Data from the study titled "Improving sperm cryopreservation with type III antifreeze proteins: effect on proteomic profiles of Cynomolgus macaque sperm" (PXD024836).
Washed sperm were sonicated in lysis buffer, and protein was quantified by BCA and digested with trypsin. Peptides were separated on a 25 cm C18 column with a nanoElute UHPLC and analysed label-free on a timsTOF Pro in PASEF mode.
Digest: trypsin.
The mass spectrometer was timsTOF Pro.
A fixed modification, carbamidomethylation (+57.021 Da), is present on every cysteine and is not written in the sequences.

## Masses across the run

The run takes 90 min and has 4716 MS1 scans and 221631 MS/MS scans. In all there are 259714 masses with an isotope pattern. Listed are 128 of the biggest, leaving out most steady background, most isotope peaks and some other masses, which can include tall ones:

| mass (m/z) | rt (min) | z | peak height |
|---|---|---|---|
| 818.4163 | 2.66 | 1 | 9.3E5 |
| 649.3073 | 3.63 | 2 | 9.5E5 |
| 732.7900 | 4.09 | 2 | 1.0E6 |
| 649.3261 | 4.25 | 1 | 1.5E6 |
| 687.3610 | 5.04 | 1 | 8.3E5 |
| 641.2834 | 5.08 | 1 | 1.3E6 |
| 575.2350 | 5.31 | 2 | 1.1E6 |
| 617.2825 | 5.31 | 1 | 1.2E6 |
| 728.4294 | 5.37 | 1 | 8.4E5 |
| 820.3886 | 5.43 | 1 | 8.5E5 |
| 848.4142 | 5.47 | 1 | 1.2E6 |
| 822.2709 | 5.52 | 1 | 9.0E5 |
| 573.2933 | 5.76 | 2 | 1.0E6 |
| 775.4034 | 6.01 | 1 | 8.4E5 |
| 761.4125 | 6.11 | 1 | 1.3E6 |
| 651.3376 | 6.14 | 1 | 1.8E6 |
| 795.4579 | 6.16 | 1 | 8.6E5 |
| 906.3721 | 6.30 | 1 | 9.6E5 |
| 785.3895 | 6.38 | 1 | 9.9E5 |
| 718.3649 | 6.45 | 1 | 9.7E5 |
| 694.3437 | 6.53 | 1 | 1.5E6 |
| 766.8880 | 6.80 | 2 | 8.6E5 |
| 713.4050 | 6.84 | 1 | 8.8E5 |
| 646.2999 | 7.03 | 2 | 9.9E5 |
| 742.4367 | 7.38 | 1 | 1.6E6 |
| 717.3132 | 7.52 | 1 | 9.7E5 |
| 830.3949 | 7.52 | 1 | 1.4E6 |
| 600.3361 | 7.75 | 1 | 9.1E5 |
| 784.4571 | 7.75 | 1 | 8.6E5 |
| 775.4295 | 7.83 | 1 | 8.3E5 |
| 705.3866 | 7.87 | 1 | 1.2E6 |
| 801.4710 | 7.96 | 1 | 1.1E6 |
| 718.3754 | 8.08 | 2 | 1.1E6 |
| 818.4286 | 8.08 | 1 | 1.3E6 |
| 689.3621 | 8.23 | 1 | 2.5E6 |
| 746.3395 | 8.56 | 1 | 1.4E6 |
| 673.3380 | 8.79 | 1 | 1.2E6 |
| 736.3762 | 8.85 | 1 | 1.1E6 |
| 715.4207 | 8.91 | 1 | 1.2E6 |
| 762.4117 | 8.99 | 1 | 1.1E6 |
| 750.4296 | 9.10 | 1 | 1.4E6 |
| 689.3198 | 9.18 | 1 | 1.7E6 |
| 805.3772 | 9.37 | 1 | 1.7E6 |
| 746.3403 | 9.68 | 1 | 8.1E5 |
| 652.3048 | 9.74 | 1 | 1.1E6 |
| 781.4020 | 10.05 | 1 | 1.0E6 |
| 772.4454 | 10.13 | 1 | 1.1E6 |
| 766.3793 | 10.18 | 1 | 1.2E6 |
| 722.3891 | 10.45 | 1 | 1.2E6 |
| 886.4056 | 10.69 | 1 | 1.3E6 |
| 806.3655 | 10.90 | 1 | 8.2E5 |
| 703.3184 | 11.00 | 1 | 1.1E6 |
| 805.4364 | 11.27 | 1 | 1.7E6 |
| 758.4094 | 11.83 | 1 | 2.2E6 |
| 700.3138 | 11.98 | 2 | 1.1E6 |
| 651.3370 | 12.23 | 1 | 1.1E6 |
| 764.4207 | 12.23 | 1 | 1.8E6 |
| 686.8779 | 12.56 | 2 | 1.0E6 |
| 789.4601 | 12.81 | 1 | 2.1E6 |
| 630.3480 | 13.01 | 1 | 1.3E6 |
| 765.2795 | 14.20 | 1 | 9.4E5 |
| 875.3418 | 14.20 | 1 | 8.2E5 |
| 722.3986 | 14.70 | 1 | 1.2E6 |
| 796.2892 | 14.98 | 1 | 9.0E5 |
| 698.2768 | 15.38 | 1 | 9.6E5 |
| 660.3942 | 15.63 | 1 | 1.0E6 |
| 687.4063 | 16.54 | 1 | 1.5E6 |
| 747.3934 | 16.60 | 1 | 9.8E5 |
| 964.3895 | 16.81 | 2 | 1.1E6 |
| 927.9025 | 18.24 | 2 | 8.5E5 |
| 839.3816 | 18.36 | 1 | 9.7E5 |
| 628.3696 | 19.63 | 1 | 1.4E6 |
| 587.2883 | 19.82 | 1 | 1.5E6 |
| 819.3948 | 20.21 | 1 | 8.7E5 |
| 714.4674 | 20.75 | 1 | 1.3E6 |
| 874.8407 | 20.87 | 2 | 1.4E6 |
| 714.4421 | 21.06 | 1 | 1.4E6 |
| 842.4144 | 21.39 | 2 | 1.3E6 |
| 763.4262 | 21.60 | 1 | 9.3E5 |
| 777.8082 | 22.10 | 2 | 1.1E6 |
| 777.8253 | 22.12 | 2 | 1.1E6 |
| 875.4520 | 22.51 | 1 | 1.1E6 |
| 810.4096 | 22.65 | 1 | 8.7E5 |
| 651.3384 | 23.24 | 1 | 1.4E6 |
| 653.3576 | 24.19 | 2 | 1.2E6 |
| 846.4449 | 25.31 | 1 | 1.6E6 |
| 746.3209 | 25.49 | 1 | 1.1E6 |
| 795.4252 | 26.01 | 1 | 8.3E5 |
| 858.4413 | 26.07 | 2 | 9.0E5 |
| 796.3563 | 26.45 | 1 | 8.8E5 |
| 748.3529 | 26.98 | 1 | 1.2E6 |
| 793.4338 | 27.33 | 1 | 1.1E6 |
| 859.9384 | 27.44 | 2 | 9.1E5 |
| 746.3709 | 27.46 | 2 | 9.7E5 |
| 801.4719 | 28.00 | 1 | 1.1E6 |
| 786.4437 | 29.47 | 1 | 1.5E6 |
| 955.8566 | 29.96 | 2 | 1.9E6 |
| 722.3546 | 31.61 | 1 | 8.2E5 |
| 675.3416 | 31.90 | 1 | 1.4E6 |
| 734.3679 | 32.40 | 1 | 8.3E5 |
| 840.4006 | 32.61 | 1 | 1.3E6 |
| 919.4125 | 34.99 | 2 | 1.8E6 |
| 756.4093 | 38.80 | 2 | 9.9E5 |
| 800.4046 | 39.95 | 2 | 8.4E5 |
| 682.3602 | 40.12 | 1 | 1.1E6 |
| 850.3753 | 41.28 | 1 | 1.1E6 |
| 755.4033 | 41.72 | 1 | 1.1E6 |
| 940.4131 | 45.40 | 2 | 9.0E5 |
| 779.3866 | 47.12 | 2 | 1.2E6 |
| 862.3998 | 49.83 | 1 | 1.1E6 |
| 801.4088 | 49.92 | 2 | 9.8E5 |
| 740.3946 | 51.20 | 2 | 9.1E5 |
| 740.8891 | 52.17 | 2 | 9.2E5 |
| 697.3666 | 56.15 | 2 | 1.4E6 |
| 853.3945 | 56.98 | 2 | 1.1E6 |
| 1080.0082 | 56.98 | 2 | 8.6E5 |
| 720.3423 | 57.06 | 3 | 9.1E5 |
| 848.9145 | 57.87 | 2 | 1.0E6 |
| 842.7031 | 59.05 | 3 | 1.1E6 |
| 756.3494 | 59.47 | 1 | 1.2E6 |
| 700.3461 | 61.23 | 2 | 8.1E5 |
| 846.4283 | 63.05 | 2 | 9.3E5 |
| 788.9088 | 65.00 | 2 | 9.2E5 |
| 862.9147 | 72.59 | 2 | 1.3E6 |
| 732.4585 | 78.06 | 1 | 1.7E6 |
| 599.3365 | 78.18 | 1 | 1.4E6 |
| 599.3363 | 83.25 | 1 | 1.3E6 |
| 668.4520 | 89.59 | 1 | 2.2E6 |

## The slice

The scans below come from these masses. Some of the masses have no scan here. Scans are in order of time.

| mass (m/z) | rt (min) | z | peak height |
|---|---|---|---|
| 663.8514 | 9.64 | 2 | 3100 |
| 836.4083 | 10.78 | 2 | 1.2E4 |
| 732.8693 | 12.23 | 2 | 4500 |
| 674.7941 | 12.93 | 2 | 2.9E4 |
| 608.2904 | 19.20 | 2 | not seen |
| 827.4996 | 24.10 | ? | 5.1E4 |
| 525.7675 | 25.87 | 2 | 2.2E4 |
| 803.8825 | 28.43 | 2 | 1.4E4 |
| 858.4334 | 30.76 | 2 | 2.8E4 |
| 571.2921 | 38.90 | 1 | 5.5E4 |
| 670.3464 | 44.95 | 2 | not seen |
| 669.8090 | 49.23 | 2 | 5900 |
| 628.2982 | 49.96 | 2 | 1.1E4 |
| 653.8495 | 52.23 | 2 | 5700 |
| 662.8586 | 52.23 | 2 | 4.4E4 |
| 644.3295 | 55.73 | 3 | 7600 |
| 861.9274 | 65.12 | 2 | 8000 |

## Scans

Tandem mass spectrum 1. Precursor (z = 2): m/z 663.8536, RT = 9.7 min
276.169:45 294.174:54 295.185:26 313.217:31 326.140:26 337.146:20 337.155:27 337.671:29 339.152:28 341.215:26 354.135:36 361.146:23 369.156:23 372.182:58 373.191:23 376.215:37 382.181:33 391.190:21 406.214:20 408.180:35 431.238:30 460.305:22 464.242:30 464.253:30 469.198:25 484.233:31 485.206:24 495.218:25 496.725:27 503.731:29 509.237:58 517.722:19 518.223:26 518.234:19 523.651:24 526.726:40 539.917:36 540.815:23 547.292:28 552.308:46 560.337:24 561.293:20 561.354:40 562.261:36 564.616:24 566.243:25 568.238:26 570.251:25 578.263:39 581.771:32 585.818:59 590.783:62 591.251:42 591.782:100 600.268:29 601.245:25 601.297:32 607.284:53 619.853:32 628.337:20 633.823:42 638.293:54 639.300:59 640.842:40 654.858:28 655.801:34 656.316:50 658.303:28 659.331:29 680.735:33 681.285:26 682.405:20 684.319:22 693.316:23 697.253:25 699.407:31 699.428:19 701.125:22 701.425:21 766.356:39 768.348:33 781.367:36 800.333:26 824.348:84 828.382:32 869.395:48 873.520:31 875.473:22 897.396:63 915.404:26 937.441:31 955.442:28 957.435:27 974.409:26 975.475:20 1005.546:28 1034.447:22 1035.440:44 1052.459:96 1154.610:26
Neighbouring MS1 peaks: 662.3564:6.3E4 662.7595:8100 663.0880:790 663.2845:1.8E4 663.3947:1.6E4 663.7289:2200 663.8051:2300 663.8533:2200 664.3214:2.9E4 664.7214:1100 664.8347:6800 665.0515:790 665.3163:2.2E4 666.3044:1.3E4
Interpretation: no peptide assigned

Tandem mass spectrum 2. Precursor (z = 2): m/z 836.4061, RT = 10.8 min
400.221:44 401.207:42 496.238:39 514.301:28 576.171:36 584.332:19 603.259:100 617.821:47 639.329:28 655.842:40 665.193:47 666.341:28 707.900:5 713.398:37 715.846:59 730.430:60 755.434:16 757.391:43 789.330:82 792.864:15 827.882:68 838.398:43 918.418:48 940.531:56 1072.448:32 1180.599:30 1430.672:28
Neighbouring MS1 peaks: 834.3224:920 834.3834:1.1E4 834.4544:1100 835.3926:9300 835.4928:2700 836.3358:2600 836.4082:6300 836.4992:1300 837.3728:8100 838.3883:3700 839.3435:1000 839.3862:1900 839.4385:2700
Interpretation: IQTVAAK[Carbamyl]QGESDPER [0.40]; alternatively another sequence or form [0.60]
Interpreted peaks:
401.207 y3
603.259 y5
789.330 y7
1430.672 y13
715.846 y13++
584.332 b6
755.434 b7
940.531 b9
827.882 p-NH3++

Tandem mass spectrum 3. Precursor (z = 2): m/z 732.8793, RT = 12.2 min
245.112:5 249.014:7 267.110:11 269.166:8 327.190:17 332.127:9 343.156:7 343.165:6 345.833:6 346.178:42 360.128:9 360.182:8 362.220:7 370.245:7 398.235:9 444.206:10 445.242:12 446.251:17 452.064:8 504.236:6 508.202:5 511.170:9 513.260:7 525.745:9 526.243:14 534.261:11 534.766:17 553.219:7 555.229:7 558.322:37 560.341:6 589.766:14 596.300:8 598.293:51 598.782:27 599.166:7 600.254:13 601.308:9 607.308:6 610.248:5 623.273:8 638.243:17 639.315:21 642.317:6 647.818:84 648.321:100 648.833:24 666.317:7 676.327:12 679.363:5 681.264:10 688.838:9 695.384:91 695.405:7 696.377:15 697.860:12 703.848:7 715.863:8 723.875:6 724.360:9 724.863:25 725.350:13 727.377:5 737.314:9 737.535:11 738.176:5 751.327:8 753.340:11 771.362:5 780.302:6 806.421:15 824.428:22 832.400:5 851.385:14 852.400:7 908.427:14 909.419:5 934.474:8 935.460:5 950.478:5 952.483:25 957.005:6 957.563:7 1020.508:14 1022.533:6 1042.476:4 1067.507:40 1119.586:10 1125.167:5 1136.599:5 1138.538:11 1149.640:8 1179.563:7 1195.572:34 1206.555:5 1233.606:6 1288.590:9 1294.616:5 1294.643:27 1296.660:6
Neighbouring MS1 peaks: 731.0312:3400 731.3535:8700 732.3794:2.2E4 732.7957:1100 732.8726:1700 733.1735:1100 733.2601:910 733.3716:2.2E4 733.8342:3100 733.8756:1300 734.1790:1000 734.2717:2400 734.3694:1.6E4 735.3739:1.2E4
Interpretation: AVVGADQEHLVNGR [0.99]
Interpreted peaks:
346.178 y3
445.242 y4
558.322 y5
695.405 y6
824.428 y7
952.483 y8
1067.507 y9
534.261 y9++
1138.538 y10
1195.572 y11
598.293 y11++
1294.643 y12
647.818 y12++
398.235 b5
513.260 b6
1020.508 b10
1119.586 b11
1233.606 b12
806.421 y7-H2O
934.474 y8-H2O
935.460 y8-NH3
525.745 y9-NH3++
589.766 y11-NH3++
639.315 y12-NH3++
688.838 y13-NH3++
753.340 b8-NH3
723.875 p-H2O++
724.360 p-NH3++
343.156 int(VGAD)
648.321 y12++ M+1

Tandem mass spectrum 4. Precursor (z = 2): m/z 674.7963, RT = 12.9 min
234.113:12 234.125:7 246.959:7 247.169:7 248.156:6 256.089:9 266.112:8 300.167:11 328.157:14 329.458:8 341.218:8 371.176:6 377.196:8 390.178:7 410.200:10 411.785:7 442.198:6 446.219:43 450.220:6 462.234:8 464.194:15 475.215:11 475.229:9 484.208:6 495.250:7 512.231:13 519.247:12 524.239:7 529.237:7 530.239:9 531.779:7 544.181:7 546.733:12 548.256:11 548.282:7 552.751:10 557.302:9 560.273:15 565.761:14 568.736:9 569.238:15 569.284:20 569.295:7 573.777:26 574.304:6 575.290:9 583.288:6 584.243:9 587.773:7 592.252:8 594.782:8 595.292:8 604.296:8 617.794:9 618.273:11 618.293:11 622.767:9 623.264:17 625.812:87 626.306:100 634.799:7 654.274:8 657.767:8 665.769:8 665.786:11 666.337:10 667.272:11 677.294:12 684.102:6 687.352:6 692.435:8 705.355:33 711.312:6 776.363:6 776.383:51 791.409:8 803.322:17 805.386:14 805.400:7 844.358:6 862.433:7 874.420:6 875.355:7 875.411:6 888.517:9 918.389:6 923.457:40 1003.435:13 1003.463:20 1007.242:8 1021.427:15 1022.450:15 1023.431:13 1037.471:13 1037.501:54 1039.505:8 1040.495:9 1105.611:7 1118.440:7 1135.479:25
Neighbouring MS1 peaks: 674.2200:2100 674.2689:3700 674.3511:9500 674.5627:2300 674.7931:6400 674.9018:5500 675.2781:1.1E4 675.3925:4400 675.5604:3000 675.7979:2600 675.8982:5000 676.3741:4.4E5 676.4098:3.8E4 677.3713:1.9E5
Interpretation: unknown

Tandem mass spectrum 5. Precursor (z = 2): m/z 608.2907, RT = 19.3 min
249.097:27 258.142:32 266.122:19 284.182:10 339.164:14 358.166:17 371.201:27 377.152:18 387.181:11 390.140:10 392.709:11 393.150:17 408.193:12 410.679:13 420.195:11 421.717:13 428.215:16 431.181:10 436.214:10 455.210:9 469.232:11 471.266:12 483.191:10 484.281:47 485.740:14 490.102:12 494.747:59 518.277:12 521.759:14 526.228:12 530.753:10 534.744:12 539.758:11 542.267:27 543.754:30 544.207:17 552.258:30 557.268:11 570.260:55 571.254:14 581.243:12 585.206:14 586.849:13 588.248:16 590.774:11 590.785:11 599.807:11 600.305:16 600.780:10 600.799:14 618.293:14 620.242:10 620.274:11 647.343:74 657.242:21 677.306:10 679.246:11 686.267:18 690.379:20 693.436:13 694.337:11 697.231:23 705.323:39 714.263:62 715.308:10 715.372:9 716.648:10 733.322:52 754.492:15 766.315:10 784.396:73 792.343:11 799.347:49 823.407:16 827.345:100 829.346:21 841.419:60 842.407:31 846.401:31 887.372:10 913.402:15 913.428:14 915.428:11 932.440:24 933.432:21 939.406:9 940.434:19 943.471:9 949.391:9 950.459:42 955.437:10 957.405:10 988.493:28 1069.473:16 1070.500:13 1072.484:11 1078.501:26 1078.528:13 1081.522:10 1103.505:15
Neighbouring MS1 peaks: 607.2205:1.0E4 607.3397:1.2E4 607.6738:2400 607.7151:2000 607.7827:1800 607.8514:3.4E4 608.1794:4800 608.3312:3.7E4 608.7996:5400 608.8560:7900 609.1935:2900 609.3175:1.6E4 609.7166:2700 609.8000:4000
Interpretation: HQEMMGLIEK [0.99]
Interpreted peaks:
690.379 y6
950.459 y8
1078.528 y9
539.758 y9++
266.122 b2
657.242 b5
714.263 b6
827.345 b7
940.434 b8
1069.473 b9
258.142 y2-H2O
932.440 y8-H2O
933.432 y8-NH3
530.753 y9-H2O++
249.097 b2-NH3
377.152 b3-H2O
697.231 b6-NH3
526.228 b9-H2O++
686.267 a6
799.347 a7

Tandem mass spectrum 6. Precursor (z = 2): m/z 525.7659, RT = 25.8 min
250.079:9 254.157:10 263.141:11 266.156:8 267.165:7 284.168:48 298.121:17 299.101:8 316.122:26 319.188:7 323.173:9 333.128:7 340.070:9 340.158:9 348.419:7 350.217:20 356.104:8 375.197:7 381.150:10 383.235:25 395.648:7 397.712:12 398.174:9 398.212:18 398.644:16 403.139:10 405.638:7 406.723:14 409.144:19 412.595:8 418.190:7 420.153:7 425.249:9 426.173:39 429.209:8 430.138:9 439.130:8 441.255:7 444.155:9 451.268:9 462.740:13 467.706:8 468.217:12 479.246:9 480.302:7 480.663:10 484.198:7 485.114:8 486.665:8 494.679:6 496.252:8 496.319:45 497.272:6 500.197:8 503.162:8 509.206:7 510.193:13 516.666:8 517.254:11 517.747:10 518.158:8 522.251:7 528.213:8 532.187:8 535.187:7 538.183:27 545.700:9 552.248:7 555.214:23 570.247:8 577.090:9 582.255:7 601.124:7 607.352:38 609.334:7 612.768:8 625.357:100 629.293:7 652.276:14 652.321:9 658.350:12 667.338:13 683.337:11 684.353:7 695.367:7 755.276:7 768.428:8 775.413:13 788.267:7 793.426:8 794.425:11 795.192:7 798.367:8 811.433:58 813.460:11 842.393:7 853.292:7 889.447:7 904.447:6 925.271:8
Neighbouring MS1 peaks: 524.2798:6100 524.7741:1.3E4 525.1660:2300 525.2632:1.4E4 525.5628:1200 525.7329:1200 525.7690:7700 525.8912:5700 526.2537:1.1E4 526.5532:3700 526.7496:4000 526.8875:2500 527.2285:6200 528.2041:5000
Interpretation: [Gln->pyro-Glu]-QQWEIVHK [0.99]
Interpreted peaks:
284.168 y2
383.235 y3
496.319 y4
625.357 y5
811.433 y6
426.173 b3
555.214 b4
266.156 y2-H2O
607.352 y5-H2O
793.426 y6-H2O
397.712 y6-NH3++
409.144 b3-NH3
538.183 b4-NH3
398.174 a3
517.254 p-NH3++
429.209 int(WEI)

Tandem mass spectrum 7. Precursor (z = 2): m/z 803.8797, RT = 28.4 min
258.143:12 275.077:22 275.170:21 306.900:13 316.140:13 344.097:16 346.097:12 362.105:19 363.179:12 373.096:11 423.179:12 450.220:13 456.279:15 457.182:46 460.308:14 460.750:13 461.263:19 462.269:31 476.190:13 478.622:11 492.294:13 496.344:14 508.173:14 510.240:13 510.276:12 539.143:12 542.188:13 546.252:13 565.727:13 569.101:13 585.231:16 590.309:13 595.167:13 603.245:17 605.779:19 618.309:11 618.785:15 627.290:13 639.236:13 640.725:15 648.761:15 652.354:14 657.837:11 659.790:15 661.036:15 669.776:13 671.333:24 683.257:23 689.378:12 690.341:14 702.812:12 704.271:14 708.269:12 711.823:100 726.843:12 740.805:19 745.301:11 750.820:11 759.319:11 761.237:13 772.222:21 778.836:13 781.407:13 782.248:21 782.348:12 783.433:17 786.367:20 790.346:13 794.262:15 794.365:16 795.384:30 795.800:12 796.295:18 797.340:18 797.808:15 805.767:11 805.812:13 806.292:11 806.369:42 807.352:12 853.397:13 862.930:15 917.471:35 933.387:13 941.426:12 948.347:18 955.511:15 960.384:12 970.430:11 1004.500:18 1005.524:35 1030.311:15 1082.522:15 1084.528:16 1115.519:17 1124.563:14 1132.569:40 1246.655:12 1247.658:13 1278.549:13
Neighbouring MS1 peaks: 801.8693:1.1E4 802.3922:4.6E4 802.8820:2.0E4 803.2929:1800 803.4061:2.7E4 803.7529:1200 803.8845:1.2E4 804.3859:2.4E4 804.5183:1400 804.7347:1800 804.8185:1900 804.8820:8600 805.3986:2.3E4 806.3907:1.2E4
Interpretation: NCSLQSIDVESVQK [0.99]
Interpreted peaks:
275.170 y2
461.263 y4
590.309 y5
689.378 y6
917.471 y8
1004.500 y9
1132.569 y10
275.077 b2
362.105 b3
603.245 b5
258.143 y2-NH3
657.837 y12-H2O++
344.097 b3-H2O
457.182 b4-H2O
585.231 b5-H2O
795.384 p-NH3++

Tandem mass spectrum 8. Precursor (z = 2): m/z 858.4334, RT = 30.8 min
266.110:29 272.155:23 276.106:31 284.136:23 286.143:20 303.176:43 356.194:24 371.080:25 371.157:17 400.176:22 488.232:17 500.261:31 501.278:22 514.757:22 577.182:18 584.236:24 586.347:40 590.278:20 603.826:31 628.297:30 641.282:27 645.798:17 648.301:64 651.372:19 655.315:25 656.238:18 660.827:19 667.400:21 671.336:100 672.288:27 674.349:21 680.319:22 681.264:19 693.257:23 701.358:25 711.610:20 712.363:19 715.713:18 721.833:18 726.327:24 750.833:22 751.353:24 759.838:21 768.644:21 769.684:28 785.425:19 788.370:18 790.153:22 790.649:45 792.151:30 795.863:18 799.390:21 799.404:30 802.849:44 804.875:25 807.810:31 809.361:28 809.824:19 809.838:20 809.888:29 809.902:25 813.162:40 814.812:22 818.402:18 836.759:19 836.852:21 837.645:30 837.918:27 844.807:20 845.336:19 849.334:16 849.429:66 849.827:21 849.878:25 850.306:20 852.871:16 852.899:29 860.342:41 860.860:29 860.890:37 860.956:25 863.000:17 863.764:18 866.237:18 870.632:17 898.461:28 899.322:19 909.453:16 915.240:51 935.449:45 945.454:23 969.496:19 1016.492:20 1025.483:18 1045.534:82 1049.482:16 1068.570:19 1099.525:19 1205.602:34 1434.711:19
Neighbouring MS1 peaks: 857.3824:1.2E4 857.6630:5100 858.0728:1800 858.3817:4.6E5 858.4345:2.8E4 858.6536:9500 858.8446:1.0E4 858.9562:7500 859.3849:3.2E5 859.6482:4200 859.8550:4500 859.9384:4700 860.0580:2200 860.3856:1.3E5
Interpretation: PGEVQHGLVQPGVDQR [0.40]; alternatively another sequence or form [0.60]
Interpreted peaks:
303.176 y2
671.336 y6
799.404 y7
898.461 y8
1068.570 y10
1205.602 y11
809.902 y15++
648.301 b6
818.402 b8
1045.534 b10
286.143 y2-NH3
266.110 b3-H2O
514.757 b10-NH3++
849.429 p-H2O++

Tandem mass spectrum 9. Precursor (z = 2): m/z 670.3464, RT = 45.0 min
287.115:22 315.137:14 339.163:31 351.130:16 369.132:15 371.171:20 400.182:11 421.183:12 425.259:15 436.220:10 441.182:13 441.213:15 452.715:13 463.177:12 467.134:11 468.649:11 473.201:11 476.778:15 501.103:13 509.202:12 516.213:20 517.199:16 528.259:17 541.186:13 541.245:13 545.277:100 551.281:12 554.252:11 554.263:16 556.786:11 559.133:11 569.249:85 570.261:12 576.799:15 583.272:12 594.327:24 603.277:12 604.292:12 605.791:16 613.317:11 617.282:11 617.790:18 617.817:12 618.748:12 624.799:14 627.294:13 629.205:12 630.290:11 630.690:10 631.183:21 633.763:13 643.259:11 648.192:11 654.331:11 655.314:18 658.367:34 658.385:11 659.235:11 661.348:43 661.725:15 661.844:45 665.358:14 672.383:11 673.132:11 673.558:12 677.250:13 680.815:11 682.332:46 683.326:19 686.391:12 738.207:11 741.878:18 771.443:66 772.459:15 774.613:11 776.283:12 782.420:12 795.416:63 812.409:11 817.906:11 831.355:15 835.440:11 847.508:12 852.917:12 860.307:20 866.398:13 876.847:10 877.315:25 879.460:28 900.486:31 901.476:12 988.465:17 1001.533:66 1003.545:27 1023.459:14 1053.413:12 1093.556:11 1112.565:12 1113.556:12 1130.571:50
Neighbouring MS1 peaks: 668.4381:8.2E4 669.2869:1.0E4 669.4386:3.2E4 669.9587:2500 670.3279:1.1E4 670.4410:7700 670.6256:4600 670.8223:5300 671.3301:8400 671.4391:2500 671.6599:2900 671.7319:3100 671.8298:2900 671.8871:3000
Interpretation: QVE[Dehydrated]TELLPCLR [0.70]; alternatively another sequence or form [0.30]
Interpreted peaks:
545.277 y4
658.367 y5
771.443 y6
900.486 y7
1001.533 y8
1112.565 y9
556.786 y9++
339.163 b3
569.249 b5
682.332 b6
795.416 b7
528.259 y4-NH3
661.348 p-H2O++
371.171 int(LPC)
661.844 p-H2O++ M+1

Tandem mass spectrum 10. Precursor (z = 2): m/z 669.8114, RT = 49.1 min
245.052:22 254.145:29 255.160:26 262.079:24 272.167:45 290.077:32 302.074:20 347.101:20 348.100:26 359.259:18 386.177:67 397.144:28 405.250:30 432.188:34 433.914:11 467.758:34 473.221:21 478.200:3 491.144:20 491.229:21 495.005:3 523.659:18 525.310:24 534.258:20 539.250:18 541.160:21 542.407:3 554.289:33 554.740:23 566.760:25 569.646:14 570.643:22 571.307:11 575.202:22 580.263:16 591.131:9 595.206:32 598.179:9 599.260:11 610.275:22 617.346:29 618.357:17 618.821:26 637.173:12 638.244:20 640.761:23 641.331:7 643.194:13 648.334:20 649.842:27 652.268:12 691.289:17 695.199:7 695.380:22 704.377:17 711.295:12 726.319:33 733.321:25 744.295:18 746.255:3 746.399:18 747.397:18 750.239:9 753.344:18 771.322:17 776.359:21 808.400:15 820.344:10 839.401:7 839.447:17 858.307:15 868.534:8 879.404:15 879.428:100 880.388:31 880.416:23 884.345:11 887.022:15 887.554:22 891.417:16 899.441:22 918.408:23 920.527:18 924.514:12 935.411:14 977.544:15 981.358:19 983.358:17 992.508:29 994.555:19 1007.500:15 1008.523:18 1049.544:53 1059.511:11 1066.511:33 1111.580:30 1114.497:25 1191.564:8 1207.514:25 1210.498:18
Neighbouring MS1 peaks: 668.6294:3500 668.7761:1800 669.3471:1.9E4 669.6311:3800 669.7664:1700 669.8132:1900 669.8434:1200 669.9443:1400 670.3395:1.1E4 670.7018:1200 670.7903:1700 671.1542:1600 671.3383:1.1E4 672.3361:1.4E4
Interpretation: CEGIDFEEIVK [0.90]
Interpreted peaks:
359.259 y3
617.346 y5
879.428 y7
992.508 y8
1049.544 y9
290.077 b2
347.101 b3
575.202 b5
746.399 y6-H2O
747.397 y6-NH3
262.079 a2

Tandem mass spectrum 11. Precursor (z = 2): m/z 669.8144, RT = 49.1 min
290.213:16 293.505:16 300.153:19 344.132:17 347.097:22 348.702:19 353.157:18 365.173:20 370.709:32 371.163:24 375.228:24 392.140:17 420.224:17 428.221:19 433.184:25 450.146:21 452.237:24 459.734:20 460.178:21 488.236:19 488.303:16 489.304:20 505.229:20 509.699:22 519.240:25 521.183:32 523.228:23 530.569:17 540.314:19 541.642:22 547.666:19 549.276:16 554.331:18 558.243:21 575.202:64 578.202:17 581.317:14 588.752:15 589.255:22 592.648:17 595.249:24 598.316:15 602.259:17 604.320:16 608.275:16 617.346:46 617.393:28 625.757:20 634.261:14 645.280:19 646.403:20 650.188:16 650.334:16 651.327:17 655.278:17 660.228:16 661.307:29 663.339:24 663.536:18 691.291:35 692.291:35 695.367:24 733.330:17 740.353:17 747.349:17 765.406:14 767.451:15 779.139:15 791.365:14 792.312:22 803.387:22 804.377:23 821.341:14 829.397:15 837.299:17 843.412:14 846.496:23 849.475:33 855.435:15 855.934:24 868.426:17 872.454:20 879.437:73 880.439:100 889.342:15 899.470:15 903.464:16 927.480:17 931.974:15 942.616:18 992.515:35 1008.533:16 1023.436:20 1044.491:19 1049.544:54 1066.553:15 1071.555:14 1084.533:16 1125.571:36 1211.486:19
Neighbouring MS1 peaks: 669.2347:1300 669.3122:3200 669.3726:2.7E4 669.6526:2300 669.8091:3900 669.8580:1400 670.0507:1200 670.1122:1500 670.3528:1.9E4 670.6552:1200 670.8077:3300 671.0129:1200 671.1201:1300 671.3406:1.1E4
Same precursor as scan 10 and at about the same time. Shared peaks include scan 10's b3, b5, y5, y7, y8 and y9.
Interpretation: CEGIDFEEIVK [0.90]
Interpreted peaks:
488.303 y4
617.346 y5
879.437 y7
992.515 y8
1049.544 y9
347.097 b3
460.178 b4
575.202 b5
661.307 p-NH3++

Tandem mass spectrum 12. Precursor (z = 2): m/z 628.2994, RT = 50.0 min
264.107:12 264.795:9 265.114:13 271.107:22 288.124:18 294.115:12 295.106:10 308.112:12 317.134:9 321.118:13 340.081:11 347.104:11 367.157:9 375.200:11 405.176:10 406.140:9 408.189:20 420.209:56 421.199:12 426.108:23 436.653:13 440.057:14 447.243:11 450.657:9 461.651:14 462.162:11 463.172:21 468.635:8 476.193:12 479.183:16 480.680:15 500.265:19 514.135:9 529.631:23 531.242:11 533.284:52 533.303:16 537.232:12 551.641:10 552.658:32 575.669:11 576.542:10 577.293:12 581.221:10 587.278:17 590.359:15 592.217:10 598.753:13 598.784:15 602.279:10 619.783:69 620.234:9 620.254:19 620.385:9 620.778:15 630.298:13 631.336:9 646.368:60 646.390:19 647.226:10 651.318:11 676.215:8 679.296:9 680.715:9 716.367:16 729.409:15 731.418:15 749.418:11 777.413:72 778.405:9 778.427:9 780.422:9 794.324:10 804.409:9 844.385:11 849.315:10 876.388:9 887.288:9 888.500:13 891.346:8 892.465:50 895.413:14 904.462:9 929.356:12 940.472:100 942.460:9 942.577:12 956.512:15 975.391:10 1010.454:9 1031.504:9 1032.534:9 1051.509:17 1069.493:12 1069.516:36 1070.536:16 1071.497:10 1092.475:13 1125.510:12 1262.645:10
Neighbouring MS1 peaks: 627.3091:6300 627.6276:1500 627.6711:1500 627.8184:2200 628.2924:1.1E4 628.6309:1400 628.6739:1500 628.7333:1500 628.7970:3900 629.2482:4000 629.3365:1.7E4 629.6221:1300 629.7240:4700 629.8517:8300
Interpretation: WEYMLLGTDK [0.99]
Interpreted peaks:
420.209 y4
533.284 y5
646.368 y6
777.413 y7
940.472 y8
1069.516 y9
479.183 b3
1051.509 y9-H2O
592.217 b4-H2O
619.783 p-NH3++
408.189 int(YML)
537.232 int(EYML)

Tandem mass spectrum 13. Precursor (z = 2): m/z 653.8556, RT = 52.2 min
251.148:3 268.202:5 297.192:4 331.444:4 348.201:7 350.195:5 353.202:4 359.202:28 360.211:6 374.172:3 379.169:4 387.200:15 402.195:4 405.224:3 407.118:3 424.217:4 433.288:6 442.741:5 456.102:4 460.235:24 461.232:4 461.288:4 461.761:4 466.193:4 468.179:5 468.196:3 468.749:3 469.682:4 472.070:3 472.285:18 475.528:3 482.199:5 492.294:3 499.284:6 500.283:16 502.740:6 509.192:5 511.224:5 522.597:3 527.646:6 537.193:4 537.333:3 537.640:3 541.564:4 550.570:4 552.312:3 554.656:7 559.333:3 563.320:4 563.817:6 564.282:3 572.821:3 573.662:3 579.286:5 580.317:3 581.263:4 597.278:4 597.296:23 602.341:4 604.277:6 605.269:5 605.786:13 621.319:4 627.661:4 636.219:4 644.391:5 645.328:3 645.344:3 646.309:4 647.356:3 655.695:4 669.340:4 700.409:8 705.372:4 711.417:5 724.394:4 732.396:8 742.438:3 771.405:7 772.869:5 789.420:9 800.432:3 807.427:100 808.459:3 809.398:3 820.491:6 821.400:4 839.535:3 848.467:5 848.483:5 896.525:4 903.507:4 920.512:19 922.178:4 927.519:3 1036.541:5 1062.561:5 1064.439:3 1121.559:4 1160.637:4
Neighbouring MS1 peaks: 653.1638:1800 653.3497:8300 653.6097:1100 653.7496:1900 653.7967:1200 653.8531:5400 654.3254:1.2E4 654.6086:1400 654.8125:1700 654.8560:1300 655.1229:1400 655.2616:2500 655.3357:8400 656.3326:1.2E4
Interpretation: FGS[Dehydrated]LLPIHPVTSG [0.85]; alternatively another sequence or form [0.15]
Interpreted peaks:
460.235 y5
597.296 y6
807.427 y8
920.512 y9
580.317 y12++
387.200 b4
500.283 b5
572.821 b11++
579.286 y6-H2O
789.420 y8-H2O
563.817 b11-H2O++
359.202 a4
472.285 a5
645.344 p-NH3++
348.201 int(PIH)

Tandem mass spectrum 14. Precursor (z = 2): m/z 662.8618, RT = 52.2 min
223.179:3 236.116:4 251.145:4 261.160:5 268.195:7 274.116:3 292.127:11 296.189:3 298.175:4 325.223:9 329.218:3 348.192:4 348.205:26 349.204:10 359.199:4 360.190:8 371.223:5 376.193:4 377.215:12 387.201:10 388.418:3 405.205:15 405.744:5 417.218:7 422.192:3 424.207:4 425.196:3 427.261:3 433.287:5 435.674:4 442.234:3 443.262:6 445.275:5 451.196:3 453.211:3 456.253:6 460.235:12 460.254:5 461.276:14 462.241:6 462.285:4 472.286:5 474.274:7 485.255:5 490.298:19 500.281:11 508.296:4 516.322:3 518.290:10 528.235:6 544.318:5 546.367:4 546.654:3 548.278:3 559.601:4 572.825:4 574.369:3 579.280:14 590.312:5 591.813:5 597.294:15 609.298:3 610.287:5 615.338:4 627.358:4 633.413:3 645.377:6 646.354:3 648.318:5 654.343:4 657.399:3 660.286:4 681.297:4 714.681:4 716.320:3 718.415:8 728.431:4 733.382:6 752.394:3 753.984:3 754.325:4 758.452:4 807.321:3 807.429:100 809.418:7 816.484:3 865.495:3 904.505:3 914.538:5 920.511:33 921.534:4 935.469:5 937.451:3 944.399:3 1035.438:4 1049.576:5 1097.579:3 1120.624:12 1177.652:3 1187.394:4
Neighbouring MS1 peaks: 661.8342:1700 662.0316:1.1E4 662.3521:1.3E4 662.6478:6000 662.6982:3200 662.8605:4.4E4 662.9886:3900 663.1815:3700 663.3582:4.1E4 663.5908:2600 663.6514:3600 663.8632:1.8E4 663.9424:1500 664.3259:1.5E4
Relative to scan 13, the neutral mass is about 18.01 Da heavier. Shared peaks include that scan's y5, y6, y8 and y9. Moved by the same mass: scan 13's b4 to 405.205, b5 to 518.290.
Interpretation: FGSLLPIHPVTSG [0.99]
Interpreted peaks:
460.235 y5
597.294 y6
807.429 y8
920.511 y9
1120.624 y11
1177.652 y12
292.127 b3
405.205 b4
518.290 b5
615.338 b6
728.431 b7
865.495 b8
442.234 y5-H2O
579.280 y6-H2O
508.296 y10-H2O++
274.116 b3-H2O
387.201 b4-H2O
500.281 b5-H2O
572.825 b11-H2O++
377.215 a4
490.298 a5
654.343 p-NH3++
298.175 int(PVT)
371.223 int(GSLL)
544.318 int(PIHPV)

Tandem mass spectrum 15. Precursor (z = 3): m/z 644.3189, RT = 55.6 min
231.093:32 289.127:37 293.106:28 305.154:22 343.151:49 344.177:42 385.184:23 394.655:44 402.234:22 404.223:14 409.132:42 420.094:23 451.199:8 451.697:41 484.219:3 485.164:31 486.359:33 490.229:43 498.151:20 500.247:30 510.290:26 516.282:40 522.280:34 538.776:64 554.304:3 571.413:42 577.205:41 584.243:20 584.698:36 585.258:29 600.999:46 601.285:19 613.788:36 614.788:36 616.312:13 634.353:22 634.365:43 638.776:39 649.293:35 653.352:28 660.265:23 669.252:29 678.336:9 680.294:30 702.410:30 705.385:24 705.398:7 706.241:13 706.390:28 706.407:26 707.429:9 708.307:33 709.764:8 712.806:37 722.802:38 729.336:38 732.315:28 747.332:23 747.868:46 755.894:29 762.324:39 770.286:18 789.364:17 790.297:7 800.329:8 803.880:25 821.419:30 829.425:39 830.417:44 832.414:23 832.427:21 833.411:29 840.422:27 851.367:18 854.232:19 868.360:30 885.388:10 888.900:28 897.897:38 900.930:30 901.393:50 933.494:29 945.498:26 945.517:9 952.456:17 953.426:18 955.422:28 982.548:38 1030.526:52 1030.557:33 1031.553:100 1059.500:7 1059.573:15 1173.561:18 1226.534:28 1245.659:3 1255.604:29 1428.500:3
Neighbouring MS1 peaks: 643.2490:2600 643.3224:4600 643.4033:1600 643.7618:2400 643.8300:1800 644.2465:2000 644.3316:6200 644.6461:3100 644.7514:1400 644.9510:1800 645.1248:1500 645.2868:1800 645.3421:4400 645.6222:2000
Interpretation: LCFQHNTPLDAIAQFR [0.90]
Interpreted peaks:
634.365 y5
705.398 y6
1030.557 y9
1245.659 y11
755.894 y13++
829.425 y14++
901.393 b7
451.199 b7++
613.788 b10++
649.293 b11++
900.930 y15-NH3++

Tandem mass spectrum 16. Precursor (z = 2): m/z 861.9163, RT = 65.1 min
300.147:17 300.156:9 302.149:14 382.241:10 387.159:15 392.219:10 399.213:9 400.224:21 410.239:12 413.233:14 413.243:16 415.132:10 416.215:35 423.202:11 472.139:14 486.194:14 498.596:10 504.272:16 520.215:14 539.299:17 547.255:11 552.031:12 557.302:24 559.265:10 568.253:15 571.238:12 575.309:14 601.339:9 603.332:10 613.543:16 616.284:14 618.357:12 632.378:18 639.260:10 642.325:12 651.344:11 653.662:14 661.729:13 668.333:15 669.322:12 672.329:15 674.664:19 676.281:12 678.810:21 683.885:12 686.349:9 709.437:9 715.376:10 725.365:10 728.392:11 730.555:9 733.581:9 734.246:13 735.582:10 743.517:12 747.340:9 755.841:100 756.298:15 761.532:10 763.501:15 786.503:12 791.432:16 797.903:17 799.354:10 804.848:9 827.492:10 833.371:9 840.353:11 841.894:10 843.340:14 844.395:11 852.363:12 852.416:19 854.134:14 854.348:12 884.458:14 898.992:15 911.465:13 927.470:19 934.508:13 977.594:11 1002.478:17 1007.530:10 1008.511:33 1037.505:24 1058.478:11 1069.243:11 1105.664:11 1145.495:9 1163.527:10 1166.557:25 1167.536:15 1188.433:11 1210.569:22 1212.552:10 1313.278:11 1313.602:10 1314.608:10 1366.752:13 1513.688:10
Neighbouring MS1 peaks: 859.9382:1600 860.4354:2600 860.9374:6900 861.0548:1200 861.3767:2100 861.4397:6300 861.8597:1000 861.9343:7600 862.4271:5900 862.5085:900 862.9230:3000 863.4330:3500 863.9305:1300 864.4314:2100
Interpretation: GPVGVFEWEAFAQGTK [0.80]; alternatively another sequence or form [0.20]
Interpreted peaks:
504.272 y5
651.344 y6
1037.505 y9
1166.557 y10
1313.602 y11
410.239 b5
557.302 b6
686.349 b7
416.215 y4-NH3
539.299 b6-H2O
668.333 b7-H2O
382.241 a5
1314.608 y11 M+1

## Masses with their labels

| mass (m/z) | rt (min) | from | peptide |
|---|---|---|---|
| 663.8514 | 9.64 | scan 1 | unlabelled |
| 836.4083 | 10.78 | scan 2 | IQTVAAK[Carbamyl]QGESDPER (only a guess) |
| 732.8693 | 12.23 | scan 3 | AVVGADQEHLVNGR |
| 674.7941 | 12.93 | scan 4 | unlabelled |
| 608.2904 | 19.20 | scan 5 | HQEMMGLIEK |
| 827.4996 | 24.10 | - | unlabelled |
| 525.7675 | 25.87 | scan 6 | [Gln->pyro-Glu]-QQWEIVHK |
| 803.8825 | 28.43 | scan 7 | NCSLQSIDVESVQK |
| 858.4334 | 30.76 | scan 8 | PGEVQHGLVQPGVDQR (only a guess) |
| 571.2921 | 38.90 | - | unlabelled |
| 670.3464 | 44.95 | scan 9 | QVE[Dehydrated]TELLPCLR (uncertain) |
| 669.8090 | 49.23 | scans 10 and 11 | CEGIDFEEIVK |
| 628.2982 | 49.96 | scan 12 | WEYMLLGTDK |
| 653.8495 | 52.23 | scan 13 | FGS[Dehydrated]LLPIHPVTSG |
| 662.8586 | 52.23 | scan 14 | FGSLLPIHPVTSG |
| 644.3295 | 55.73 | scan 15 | LCFQHNTPLDAIAQFR |
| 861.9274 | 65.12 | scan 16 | GPVGVFEWEAFAQGTK (uncertain) |